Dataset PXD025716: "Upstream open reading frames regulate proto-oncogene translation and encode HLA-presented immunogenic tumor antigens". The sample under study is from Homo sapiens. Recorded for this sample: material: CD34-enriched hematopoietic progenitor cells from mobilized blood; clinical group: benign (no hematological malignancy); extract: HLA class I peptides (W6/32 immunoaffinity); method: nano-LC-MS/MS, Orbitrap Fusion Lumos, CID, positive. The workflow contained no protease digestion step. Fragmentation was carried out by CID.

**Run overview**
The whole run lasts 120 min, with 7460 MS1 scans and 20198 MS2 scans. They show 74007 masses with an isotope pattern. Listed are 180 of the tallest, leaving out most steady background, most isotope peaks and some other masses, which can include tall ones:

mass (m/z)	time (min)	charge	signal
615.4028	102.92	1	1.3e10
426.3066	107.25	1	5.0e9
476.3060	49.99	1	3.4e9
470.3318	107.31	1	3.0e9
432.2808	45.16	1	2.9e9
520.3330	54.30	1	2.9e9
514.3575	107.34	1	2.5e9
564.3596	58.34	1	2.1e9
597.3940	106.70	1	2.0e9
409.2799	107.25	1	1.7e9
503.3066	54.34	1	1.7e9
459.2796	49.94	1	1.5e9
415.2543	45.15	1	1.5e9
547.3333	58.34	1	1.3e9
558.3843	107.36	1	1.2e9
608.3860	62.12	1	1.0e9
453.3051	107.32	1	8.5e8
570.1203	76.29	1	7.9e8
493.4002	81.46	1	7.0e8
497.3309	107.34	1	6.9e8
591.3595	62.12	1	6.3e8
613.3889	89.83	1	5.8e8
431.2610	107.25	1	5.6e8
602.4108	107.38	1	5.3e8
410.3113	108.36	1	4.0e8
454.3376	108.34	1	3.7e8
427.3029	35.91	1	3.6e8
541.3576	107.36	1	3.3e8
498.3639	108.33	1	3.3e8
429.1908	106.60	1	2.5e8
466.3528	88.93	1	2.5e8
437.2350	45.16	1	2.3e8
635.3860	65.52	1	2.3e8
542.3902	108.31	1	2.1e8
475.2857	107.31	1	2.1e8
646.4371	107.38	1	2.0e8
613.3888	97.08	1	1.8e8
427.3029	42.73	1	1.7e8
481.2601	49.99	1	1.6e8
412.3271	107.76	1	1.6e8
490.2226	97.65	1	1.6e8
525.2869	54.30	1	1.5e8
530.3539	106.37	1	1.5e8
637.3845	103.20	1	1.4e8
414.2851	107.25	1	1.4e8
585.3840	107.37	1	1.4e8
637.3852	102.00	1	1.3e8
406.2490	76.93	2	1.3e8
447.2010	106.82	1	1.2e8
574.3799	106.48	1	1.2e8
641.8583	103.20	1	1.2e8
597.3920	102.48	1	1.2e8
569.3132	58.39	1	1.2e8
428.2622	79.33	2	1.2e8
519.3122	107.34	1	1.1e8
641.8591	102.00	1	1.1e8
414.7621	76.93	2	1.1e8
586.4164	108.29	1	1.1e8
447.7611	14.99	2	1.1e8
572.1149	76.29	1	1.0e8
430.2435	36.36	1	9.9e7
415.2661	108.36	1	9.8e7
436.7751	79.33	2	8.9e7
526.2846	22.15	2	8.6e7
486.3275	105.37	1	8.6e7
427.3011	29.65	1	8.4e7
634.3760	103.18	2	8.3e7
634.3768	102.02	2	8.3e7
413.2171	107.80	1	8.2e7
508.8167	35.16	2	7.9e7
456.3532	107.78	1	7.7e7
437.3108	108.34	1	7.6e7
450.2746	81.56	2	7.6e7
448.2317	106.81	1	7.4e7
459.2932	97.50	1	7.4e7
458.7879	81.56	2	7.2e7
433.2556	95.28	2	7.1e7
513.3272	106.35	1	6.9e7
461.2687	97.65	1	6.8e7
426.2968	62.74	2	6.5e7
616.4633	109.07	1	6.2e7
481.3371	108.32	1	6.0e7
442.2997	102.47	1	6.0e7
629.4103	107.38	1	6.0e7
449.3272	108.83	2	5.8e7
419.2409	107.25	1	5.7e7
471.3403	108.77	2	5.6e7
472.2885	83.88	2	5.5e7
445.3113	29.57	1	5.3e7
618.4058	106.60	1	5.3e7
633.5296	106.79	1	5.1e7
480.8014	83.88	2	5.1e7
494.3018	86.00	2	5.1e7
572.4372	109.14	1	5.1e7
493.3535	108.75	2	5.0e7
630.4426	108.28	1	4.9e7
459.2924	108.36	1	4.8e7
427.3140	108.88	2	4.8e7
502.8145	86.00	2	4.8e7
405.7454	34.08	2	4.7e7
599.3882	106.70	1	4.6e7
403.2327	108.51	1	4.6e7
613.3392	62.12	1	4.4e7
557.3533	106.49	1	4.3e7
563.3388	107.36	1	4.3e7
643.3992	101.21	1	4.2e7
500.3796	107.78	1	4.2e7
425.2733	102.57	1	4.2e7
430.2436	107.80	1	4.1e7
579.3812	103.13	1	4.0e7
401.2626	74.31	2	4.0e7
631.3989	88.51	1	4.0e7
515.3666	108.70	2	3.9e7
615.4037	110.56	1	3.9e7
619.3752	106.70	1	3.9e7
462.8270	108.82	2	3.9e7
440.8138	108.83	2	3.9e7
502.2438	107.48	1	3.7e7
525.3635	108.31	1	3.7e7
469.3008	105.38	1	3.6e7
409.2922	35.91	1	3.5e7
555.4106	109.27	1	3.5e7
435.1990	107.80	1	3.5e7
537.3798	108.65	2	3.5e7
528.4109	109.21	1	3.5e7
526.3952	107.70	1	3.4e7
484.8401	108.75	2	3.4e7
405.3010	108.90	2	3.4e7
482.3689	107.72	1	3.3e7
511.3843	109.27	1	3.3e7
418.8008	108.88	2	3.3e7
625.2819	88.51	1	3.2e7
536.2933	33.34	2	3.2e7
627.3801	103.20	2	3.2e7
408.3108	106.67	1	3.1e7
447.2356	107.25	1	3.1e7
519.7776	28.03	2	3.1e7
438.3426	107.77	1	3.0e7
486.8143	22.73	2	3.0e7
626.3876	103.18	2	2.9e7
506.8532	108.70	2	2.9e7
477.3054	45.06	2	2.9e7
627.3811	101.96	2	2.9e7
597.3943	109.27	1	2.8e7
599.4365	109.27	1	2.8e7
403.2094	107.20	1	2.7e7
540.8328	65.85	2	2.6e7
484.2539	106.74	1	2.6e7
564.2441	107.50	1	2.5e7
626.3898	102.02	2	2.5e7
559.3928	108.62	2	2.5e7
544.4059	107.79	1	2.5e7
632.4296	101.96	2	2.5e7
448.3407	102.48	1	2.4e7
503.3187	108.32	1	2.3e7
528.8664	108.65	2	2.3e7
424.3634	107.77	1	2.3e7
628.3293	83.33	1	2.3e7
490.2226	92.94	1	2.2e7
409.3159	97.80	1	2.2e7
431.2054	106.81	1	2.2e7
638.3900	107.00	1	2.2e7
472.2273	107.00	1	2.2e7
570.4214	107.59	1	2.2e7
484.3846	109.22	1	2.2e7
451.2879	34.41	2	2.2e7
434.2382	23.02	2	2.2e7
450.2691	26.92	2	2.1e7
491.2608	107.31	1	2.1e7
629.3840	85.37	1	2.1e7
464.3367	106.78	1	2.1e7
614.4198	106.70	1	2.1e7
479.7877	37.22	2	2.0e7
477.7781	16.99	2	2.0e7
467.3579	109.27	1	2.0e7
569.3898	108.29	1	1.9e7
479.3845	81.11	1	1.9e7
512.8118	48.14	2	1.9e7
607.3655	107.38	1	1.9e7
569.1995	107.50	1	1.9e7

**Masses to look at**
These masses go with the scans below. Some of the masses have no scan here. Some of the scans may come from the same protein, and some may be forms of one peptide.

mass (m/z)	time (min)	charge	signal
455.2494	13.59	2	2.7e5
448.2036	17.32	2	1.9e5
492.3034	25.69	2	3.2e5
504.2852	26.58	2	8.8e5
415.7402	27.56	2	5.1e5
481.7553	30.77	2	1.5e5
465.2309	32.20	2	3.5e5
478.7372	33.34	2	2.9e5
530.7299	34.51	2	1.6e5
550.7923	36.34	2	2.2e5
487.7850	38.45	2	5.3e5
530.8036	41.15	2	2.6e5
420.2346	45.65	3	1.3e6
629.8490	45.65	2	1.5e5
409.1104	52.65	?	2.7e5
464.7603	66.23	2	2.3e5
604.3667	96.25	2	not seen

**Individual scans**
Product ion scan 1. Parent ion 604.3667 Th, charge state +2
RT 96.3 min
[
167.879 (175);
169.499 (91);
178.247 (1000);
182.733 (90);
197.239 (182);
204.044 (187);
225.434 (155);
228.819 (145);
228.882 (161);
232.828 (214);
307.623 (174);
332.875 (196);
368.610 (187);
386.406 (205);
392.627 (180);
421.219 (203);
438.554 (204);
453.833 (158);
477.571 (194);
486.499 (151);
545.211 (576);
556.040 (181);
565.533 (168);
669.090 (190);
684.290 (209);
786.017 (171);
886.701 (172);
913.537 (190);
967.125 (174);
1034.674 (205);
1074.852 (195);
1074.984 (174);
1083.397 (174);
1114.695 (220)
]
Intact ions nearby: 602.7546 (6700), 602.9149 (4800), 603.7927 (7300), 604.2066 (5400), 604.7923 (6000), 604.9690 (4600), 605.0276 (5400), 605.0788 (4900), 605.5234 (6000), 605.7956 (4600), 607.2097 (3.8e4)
Putative peptide: not identified

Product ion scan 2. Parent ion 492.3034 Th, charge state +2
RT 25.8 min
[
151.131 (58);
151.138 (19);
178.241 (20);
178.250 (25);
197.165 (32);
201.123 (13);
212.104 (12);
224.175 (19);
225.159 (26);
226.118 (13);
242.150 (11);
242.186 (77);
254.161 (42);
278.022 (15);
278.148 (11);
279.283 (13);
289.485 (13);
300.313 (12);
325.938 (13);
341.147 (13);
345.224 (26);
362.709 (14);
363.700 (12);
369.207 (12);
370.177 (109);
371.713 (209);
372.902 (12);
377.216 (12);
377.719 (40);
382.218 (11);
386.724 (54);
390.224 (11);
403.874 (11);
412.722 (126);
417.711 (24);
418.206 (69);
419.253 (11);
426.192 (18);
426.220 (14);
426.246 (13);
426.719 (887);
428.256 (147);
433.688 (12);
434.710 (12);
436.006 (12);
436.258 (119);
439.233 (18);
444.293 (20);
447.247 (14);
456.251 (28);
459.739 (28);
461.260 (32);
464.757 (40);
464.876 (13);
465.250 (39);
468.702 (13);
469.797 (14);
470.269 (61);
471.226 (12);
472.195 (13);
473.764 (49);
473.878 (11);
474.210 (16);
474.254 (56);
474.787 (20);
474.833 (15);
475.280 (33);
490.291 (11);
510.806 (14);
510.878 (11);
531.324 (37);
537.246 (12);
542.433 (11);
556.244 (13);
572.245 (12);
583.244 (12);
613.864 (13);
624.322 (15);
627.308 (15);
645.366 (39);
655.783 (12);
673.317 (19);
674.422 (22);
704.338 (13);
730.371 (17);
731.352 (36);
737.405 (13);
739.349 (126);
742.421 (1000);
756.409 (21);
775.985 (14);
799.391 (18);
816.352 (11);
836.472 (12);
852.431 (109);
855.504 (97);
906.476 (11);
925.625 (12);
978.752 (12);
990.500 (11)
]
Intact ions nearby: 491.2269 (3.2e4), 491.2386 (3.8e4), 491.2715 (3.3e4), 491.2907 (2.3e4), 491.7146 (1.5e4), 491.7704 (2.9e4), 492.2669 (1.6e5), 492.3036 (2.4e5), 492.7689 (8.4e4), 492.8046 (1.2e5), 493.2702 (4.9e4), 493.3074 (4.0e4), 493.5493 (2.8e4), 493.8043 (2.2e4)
Putative peptide: KIPNVERK 0.55; KLPNSVLGR 0.35
Different peptides fit this precursor.
Annotation for the leading candidate:
531.324,y4
645.366,y5
742.421,y6
371.713,y6(2+)
855.504,y7
428.256,y7(2+)
242.186,b2
419.253,b7(2+)
362.709,y6-H2O(2+)
224.175,b2-H2O
225.159,b2-NH3
436.258,b4-NH3
Likely also present: RPQGGQDIL (2+), giving b2 254.161, b3 382.218, b6 624.322, y7 730.371, b7 739.349, b8 852.431

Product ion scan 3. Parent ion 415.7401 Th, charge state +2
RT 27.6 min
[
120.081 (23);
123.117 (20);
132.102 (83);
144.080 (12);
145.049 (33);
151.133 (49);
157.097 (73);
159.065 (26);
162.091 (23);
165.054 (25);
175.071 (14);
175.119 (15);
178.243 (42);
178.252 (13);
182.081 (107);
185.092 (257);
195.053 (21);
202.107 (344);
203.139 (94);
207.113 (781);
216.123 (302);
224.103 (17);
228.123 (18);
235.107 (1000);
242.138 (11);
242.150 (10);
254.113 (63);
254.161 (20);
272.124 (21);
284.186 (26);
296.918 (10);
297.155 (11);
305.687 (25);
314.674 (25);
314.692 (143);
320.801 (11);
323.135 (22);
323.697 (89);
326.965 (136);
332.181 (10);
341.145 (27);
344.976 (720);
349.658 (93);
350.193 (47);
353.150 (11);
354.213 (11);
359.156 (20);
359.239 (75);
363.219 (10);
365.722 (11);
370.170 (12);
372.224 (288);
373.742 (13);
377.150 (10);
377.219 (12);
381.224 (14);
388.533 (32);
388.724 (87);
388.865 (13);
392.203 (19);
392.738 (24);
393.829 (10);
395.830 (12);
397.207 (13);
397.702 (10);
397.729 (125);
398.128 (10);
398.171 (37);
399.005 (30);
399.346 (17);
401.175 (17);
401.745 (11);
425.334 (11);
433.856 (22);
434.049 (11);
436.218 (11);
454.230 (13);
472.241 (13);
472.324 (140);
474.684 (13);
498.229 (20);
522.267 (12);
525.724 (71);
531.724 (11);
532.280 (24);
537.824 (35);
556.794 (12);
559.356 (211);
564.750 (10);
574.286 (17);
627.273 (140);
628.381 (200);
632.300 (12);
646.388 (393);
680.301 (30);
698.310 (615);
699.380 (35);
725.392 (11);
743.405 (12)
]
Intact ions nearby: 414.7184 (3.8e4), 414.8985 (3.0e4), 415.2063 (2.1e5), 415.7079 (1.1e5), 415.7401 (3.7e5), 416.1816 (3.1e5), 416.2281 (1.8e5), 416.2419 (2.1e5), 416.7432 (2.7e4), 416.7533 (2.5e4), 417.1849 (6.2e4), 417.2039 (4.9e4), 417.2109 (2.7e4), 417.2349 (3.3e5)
Putative peptide: SPSSLRAL 0.99
Protein: Polycomb group protein ASXL1 (ASXL1, Q8IXJ9)
Annotation:
132.102,y1
203.139,y2
359.239,y3
472.324,y4
559.356,y5
646.388,y6
323.697,y6(2+)
372.224,y7(2+)
185.092,b2
272.124,b3
359.156,b4
472.241,b5
314.674,b6(2+)
699.380,b7
350.193,b7(2+)
628.381,y6-H2O
314.692,y6-H2O(2+)
363.219,y7-H2O(2+)
254.113,b3-H2O
341.145,b4-H2O
454.230,b5-H2O
157.097,a2
Likely also present: SPAGGGAEAL (2+), giving y3 332.181, b5 370.170, b7 498.229, y7 574.286, b8 627.273, b9 698.310

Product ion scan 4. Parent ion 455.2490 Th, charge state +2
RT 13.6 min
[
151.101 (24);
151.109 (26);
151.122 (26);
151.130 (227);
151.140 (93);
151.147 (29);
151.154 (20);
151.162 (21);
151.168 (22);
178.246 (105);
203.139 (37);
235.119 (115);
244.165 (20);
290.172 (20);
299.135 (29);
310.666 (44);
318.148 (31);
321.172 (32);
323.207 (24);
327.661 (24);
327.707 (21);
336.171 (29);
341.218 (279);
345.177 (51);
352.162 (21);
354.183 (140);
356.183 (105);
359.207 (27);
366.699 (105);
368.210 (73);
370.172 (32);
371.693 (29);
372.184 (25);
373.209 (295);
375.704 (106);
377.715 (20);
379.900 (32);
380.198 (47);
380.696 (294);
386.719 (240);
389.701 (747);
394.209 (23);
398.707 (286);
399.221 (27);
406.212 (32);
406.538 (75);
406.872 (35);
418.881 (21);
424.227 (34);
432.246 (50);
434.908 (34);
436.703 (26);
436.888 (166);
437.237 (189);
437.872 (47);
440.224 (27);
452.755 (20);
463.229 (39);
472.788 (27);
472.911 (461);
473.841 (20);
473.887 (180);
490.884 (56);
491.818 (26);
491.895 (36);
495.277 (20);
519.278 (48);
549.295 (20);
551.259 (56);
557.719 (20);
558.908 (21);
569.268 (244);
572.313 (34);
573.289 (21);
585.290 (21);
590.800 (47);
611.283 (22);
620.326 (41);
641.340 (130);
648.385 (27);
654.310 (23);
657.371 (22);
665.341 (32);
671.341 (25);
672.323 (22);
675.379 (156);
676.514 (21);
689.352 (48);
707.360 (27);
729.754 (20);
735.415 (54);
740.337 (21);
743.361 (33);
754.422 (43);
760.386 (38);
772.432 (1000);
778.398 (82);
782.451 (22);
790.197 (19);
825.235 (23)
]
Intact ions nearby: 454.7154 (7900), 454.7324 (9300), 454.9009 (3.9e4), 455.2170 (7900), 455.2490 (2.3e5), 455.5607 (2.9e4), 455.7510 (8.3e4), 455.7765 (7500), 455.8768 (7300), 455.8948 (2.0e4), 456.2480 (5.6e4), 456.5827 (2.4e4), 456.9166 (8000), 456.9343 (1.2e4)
Putative peptide: HPRTGASAL 0.99
Protein: Protein phosphatase 1 regulatory subunit 12C (PPP1R12C, Q9BZL4)
Annotation:
203.139,y2
290.172,y3
519.278,y6
675.379,y7
772.432,y8
386.719,y8(2+)
235.119,b2
549.295,b5
620.326,b6
310.666,b6(2+)
707.360,b7
354.183,b7(2+)
778.398,b8
389.701,b8(2+)
657.371,y7-H2O
754.422,y8-H2O
377.715,y8-H2O(2+)
373.209,b3-H2O
689.352,b7-H2O
345.177,b7-H2O(2+)
760.386,b8-H2O
380.696,b8-H2O(2+)

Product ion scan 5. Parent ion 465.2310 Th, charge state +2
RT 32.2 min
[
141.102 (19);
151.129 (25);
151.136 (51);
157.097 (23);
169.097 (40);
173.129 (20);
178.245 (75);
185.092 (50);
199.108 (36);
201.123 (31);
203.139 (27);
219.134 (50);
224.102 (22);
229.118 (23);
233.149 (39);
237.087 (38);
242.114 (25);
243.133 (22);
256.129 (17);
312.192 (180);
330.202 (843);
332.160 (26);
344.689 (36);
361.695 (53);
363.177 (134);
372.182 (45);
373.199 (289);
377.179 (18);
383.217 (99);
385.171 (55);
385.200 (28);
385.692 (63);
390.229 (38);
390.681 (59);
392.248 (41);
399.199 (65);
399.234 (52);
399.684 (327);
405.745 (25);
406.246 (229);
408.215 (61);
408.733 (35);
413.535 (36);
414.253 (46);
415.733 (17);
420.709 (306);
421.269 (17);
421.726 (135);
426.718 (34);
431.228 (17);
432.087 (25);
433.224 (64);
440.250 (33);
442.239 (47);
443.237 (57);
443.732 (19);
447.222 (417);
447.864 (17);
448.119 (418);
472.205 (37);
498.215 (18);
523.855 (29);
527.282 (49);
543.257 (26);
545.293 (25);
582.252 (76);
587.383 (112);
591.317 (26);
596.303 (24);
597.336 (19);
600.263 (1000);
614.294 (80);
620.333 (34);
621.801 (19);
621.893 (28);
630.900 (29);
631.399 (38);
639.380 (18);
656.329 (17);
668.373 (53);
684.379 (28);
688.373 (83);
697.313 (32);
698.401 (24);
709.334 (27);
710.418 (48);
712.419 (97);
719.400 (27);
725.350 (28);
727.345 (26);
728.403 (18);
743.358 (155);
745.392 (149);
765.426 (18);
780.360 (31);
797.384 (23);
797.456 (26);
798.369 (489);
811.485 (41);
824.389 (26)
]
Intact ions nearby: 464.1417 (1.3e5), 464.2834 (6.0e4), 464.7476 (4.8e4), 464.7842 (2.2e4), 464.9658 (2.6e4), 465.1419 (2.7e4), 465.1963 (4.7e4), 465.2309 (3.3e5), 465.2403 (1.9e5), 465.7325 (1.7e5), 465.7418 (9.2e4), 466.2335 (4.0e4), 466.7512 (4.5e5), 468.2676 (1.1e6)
Putative peptide: APSESQPTL 0.99
Protein: Trinucleotide repeat-containing gene 18 protein (TNRC18, O15417)
Annotation:
233.149,y2
330.202,y3
545.293,y5
169.097,b2
256.129,b3
385.171,b4
472.205,b5
600.263,b6
697.313,b7
798.369,b8
312.192,y3-H2O
440.250,y4-H2O
527.282,y5-H2O
656.329,y6-H2O
743.358,y7-H2O
582.252,b6-H2O
141.102,a2
Likely also present: SPGPEKMAL (2+), giving b2 185.092, y2 203.139, b3 242.114, y5 591.317, b6 596.303, y6 688.373, b7 727.345, y7 745.392

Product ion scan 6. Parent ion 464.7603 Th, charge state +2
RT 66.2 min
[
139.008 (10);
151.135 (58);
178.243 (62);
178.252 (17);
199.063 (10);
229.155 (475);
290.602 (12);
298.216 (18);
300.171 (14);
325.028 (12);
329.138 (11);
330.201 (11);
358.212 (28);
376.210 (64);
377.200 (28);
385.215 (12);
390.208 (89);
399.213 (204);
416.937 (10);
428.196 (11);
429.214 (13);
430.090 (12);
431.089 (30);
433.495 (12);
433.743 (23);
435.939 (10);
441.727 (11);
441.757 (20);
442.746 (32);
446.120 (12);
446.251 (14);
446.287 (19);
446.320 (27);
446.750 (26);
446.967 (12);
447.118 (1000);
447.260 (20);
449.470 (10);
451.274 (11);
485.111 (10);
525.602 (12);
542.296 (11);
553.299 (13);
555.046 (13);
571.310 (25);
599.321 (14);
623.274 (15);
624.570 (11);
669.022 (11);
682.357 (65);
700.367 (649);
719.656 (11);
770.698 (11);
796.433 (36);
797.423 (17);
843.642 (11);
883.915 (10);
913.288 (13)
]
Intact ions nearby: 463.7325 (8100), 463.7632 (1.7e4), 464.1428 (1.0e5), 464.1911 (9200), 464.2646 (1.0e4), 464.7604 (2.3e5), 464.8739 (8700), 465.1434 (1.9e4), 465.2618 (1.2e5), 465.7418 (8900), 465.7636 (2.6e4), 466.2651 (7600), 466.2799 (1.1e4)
Putative peptide: IPFPSGTPL 0.98
Protein: Aminoacyl tRNA synthase complex-interacting multifunctional protein 1 (AIMP1, Q12904)
Annotation:
229.155,y2
330.201,y3
571.310,y6
358.212,b3
542.296,b5
599.321,b6
700.367,b7
797.423,b8
553.299,y6-H2O
682.357,b7-H2O
429.214,int. PFPS

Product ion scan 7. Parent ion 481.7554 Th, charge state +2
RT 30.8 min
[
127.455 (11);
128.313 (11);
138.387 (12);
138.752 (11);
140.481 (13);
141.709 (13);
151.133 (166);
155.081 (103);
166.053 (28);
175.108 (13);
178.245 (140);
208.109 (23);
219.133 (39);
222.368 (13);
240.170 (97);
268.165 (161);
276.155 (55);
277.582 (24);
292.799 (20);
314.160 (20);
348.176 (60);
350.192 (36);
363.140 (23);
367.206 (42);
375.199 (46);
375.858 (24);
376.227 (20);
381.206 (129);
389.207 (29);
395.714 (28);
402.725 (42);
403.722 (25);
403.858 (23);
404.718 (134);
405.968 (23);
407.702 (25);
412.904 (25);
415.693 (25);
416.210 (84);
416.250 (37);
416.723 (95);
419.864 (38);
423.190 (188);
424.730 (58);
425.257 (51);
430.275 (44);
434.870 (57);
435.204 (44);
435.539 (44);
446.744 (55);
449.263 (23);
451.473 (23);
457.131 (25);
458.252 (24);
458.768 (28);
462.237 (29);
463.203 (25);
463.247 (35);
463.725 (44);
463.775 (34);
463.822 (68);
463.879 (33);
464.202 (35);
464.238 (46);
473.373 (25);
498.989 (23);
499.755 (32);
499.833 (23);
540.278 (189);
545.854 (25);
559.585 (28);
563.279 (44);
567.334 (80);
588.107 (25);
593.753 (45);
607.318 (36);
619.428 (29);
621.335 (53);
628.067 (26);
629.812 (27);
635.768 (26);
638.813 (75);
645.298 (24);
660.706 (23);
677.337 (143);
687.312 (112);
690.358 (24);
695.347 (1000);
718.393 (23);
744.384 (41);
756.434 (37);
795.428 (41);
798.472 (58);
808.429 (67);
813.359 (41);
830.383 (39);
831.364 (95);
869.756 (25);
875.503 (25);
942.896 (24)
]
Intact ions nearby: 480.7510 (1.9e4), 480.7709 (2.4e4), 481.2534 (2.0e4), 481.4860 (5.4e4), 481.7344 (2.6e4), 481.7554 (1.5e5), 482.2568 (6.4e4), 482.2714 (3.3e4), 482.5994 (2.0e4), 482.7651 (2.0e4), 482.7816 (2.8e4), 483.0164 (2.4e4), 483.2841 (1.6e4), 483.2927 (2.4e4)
Putative peptide: GPLPNQHSL 0.98
Protein: Angiomotin (AMOT, Q4VCS5)
Annotation:
219.133,y2
695.347,y6
348.176,y6(2+)
808.429,y7
404.718,y7(2+)
155.081,b2
268.165,b3
607.318,b6
744.384,b7
416.210,b8(2+)
677.337,y6-H2O
395.714,y7-H2O(2+)
462.237,b5-NH3
240.170,a3

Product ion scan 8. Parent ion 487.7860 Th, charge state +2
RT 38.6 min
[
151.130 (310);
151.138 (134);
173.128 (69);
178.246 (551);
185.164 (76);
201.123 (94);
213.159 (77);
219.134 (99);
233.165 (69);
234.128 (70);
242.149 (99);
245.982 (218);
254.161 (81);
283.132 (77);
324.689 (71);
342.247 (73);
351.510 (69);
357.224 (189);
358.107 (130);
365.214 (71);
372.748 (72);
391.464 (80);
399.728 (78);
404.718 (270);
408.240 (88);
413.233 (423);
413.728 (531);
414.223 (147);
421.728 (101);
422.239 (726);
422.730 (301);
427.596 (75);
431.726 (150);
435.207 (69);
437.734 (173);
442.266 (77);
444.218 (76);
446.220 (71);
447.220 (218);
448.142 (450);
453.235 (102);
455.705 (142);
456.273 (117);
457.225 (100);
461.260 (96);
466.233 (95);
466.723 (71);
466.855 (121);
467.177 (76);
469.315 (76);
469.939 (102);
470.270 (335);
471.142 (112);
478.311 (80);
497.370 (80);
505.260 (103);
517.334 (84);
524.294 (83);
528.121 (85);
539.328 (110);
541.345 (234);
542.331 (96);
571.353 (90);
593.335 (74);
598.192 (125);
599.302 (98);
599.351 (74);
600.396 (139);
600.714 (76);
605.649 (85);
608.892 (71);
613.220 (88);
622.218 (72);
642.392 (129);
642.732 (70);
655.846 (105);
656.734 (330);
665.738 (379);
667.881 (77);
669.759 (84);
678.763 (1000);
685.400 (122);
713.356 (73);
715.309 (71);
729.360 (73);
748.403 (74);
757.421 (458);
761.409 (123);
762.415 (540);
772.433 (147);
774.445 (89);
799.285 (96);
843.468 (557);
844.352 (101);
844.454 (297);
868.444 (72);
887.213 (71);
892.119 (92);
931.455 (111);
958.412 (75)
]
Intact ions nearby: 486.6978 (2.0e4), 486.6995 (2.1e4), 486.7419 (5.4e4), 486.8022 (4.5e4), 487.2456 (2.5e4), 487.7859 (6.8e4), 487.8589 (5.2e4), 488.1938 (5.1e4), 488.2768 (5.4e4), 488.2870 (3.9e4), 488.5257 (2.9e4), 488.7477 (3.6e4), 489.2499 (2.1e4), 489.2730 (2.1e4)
Putative peptide: SLRLTNSAL 0.99
Protein: Retrotransposon Gag-like protein 6 (RTL6, Q6ICC9)
Annotation:
505.260,y5
774.445,y7
201.123,b2
357.224,b3
571.353,b5
685.400,b6
772.433,b7
843.468,b8
422.239,b8(2+)
757.421,y7-NH3
413.233,b8-H2O(2+)
413.728,b8-NH3(2+)
173.128,a2

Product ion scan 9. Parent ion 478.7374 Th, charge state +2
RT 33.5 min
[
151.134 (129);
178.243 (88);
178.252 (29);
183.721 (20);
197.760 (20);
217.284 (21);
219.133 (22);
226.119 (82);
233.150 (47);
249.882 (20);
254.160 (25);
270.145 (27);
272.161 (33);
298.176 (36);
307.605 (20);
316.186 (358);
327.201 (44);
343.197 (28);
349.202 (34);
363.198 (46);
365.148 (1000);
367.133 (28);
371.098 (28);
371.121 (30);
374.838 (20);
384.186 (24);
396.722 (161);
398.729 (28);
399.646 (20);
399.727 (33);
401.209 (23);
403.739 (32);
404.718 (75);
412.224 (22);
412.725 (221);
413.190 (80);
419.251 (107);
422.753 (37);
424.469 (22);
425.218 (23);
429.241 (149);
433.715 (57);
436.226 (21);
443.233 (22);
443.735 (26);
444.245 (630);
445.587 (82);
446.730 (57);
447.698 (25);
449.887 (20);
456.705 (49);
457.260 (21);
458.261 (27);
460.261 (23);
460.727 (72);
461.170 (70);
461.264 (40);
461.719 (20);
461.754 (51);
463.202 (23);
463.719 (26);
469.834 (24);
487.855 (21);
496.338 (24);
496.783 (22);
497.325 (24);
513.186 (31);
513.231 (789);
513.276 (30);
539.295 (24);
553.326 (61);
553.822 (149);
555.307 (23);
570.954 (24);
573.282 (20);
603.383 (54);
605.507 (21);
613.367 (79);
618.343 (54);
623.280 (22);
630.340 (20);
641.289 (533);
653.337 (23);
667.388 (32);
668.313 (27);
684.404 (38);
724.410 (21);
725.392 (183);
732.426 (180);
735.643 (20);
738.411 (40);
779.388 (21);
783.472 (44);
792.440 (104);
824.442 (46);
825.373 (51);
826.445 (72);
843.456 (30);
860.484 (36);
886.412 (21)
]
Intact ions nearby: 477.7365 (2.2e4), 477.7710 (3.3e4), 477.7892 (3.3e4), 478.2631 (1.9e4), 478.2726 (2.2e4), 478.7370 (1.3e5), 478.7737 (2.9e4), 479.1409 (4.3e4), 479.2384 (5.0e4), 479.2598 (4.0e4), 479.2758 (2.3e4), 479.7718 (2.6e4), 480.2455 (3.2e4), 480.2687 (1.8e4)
Putative peptide: SPQAEQPSL 0.99
Protein: Zinc finger C3HC-type protein 1 (ZC3HC1, Q86WB0)
Annotation:
219.133,y2
316.186,y3
444.245,y4
573.282,y5
384.186,b4
513.231,b5
641.289,b6
825.373,b8
298.176,y3-H2O
623.280,b6-H2O

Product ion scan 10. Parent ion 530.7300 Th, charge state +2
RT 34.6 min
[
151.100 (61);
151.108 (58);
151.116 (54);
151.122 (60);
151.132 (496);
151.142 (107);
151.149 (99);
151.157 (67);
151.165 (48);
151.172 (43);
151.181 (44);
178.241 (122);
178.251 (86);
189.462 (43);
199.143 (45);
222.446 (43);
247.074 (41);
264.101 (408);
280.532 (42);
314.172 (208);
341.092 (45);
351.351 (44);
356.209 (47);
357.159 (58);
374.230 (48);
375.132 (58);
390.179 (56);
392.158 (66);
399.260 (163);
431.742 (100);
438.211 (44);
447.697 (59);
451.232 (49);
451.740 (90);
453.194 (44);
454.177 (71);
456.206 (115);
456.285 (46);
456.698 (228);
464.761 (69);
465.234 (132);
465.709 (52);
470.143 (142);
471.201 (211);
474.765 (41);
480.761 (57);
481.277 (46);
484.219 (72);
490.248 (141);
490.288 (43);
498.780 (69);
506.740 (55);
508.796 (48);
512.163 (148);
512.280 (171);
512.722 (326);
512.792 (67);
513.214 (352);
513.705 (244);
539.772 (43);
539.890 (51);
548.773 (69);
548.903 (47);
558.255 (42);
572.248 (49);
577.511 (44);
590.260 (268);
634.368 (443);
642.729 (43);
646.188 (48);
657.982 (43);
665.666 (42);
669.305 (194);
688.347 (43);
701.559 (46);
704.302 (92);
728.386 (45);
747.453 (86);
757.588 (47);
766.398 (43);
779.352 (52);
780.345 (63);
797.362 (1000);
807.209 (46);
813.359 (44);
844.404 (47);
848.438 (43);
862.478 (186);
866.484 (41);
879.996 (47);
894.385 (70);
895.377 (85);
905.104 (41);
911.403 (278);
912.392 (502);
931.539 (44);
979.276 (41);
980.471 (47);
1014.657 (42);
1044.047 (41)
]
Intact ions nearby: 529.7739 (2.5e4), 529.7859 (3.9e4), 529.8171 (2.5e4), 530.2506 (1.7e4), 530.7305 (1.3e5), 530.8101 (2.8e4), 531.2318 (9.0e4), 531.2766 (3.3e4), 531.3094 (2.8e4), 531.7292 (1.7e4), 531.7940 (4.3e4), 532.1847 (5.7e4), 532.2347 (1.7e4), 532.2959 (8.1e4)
Putative peptide: QPMNPTQNM 0.99
Protein: Caprin-1 (CAPRIN1, Q14444)
Annotation:
264.101,y2
392.158,y3
590.260,y5
704.302,y6
357.159,b3
471.201,b4
669.305,b6
797.362,b7
911.403,b8
247.074,y2-NH3
375.132,y3-NH3
572.248,y5-H2O
453.194,b4-H2O
454.177,b4-NH3
779.352,b7-H2O
894.385,b8-NH3

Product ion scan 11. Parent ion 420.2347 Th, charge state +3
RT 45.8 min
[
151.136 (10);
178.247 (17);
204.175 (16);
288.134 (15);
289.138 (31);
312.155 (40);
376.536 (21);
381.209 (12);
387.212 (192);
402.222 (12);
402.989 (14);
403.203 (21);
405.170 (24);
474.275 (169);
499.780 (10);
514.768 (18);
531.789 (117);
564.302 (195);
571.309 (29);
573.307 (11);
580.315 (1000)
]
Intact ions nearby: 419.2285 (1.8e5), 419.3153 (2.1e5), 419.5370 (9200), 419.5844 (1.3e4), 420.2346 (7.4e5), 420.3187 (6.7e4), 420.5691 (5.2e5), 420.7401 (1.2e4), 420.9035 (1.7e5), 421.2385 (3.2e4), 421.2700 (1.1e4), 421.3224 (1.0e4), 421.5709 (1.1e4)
Putative peptide: VPDNRRLFEL 0.99
Protein: EH domain-containing protein 2 (EHD2, Q9NZN4)
Annotation:
474.275,y7(2+)
531.789,y8(2+)
580.315,y9(2+)
387.212,y9(3+)
312.155,b3
499.780,b8(2+)
564.302,b9(2+)
571.309,y9-H2O(2+)

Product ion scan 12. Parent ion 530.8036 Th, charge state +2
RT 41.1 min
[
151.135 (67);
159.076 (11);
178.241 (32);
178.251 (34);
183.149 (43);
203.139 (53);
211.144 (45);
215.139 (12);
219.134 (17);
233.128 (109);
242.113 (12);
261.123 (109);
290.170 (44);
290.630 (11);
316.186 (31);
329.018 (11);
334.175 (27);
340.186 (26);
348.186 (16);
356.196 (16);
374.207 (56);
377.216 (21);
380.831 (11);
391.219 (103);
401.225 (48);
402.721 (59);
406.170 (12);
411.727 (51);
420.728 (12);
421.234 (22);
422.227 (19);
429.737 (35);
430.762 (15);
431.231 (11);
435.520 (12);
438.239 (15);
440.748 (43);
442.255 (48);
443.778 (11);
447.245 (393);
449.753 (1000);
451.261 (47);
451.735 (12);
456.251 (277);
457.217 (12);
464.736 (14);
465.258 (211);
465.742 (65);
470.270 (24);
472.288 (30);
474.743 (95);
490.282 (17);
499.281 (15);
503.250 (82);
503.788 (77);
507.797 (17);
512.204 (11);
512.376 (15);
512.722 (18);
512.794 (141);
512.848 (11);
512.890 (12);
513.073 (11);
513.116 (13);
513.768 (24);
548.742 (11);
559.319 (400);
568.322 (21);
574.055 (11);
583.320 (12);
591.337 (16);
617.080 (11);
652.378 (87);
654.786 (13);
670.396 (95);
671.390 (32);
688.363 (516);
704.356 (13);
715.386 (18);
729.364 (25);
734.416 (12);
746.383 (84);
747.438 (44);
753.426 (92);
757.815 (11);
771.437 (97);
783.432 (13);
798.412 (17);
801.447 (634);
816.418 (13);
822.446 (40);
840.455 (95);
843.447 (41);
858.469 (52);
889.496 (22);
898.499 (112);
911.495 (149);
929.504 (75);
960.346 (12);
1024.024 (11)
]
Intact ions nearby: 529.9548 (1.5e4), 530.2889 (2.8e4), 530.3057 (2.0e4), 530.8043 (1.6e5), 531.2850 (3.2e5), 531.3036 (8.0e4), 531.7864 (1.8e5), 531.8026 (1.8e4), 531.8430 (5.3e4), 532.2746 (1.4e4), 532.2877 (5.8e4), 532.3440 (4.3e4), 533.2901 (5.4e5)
Putative peptide: EAIRTVTSAL 0.99
Protein: EH domain-containing protein 2 (EHD2, Q9NZN4)
Annotation:
203.139,y2
290.170,y3
391.219,y4
490.282,y5
591.337,y6
747.438,y7
430.762,y8(2+)
470.270,b4
670.396,b6
771.437,b7
858.469,b8
429.737,b8(2+)
929.504,b9
465.258,b9(2+)
652.378,b6-H2O
753.426,b7-H2O
377.216,b7-H2O(2+)
840.455,b8-H2O
420.728,b8-H2O(2+)
911.495,b9-H2O
456.251,b9-H2O(2+)
Likely also present: YPLESRPSL (2+), giving y2 219.134, b2 261.123, y3 316.186, b3 374.207, y4 472.288, b4 503.250, y5 559.319, y6 688.363, b6 746.383, y7 801.447, y8 898.499

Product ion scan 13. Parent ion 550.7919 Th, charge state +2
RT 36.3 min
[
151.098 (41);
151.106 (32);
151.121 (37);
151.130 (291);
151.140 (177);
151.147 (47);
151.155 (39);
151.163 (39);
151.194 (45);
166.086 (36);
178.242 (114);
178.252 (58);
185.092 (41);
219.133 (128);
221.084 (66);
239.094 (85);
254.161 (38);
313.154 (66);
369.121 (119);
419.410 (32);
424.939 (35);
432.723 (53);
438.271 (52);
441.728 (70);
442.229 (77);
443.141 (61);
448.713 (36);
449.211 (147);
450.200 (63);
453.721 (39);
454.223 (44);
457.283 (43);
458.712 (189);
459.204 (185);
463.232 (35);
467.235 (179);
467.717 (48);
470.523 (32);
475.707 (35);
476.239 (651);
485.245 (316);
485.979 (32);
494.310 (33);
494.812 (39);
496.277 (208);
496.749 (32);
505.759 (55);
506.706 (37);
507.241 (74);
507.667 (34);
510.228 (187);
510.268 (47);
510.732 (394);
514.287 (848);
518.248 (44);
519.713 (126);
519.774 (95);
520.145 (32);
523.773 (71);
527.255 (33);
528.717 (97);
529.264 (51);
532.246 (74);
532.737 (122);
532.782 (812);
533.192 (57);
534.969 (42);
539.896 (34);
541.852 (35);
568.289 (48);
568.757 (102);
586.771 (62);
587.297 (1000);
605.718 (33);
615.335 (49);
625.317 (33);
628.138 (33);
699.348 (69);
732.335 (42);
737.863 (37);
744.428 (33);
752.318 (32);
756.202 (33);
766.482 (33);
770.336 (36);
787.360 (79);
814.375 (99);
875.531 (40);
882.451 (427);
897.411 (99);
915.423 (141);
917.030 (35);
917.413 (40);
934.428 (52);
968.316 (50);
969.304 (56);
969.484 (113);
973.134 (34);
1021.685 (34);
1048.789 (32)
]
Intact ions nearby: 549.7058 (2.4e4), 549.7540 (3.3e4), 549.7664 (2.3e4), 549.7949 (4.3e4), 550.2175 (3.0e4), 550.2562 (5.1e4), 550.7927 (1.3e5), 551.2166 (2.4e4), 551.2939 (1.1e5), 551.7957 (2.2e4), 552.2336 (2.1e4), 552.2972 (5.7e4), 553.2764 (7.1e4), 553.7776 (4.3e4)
Putative peptide: RPMTTPPTSL 0.99
Protein: Retrotransposon Gag-like protein 6 (RTL6, Q6ICC9)
Annotation:
219.133,y2
514.287,y5
615.335,y6
254.161,b2
587.297,b5
882.451,b8
441.728,b8(2+)
969.484,b9
485.245,b9(2+)
496.277,y5-H2O
432.723,b8-H2O(2+)
476.239,b9-H2O(2+)
442.229,b8(2+) 13C
Likely also present: SPTDKSGNFF (2+), giving y1 166.086, b2 185.092, y2 313.154, b5 529.264, y6 699.348, b8 787.360, y7 814.375, y8 915.423, b9 934.428

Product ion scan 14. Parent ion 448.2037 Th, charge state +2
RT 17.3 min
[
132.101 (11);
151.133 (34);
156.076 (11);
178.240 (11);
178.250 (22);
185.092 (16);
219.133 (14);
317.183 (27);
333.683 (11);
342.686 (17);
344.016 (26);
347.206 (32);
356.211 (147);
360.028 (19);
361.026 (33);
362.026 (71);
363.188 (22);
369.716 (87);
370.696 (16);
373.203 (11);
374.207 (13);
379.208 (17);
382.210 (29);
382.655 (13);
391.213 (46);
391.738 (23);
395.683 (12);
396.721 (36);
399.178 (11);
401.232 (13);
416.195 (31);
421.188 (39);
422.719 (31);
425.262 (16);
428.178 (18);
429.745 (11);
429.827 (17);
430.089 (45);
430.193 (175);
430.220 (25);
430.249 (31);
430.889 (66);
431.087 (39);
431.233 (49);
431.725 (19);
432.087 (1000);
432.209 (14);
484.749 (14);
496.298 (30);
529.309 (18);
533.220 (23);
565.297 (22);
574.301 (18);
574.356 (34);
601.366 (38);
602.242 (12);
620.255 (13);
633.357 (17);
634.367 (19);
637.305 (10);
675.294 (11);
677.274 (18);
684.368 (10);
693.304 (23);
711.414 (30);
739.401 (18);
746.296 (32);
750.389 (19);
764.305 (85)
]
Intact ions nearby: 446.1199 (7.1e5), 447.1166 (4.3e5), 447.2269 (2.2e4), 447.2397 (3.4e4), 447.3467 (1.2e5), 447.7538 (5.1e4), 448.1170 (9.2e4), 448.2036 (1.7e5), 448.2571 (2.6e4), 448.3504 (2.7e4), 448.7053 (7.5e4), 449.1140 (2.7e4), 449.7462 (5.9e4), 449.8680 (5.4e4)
Putative peptide: SPSSSSSGSL 0.90
Protein: Polycomb group protein ASXL1 (ASXL1, Q8IXJ9)
Annotation:
132.101,y1
219.133,y2
363.188,y4
185.092,b2
533.220,b6
620.255,b7
677.274,b8
764.305,b9
432.209,y5-H2O
693.304,y8-H2O
428.178,b5-H2O
602.242,b7-H2O
746.296,b9-H2O
Likely also present: NAHSNILK (2+), giving y5 574.356, b6 637.305, y6 711.414, b7 750.389

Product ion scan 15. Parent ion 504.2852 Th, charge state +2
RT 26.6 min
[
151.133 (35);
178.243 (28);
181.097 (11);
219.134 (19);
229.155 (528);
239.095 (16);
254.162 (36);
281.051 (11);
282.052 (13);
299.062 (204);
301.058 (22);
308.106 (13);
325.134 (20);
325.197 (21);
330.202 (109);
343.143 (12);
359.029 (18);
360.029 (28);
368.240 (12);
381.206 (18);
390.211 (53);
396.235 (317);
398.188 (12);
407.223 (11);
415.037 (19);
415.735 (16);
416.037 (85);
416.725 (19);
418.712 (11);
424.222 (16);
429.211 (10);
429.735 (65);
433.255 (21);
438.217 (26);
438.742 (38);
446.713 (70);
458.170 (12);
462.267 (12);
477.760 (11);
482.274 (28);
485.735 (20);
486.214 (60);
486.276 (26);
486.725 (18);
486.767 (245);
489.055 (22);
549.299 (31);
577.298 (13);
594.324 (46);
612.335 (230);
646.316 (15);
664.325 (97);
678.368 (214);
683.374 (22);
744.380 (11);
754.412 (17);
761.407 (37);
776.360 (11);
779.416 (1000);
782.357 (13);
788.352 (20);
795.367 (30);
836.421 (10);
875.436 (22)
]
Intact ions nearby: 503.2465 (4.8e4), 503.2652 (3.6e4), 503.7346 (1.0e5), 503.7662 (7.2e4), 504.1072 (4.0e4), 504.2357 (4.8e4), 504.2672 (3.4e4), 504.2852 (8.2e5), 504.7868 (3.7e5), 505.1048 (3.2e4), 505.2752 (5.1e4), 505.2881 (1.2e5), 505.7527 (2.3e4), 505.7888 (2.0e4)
Putative peptide: RPAAPGQTPL 0.99
Protein: Proline-rich nuclear receptor coactivator 1 (PNRC1, Q12796)
Annotation:
229.155,y2
330.202,y3
612.335,y6
683.374,y7
754.412,y8
254.162,b2
325.197,b3
396.235,b4
678.368,b7
779.416,b8
390.211,b8(2+)
438.742,b9(2+)
594.324,y6-H2O
761.407,b8-H2O
381.206,b8-H2O(2+)
429.735,b9-H2O(2+)
368.240,a4

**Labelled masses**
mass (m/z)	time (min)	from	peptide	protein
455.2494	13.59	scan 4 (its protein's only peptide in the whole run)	HPRTGASAL	PPP1R12C (rests on one peptide)
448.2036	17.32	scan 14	SPSSSSSGSL	ASXL1
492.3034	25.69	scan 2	KIPNVERK (uncertain)	-
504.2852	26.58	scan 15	RPAAPGQTPL	PNRC1
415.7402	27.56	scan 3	SPSSLRAL	ASXL1
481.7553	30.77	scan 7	GPLPNQHSL	AMOT
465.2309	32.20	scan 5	APSESQPTL	TNRC18
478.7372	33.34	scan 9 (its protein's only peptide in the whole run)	SPQAEQPSL	ZC3HC1 (rests on one peptide)
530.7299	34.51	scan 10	QPMNPTQNM	CAPRIN1
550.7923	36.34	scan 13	RPMTTPPTSL	RTL6
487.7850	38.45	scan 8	SLRLTNSAL	RTL6
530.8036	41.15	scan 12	EAIRTVTSAL	EHD2
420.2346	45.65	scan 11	VPDNRRLFEL	EHD2
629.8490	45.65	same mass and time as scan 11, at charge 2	VPDNRRLFEL	EHD2
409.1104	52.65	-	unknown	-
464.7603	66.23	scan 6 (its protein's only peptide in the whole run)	IPFPSGTPL	AIMP1 (rests on one peptide)
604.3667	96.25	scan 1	unknown	-

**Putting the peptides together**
- Scans 3 and 14: 2 peptides of Polycomb group protein ASXL1 (ASXL1, Q8IXJ9). These scans cover residues 201-210 and 1166-1173 of its 1541 residues.
- Scans 8 and 13: 2 peptides of Retrotransposon Gag-like protein 6 (RTL6, Q6ICC9). These scans cover residues 31-39 and 92-101 of its 239 residues.
- Scans 11 and 12: 2 peptides of EH domain-containing protein 2 (EHD2, Q9NZN4). These scans cover residues 16-25 and 264-273 of its 543 residues.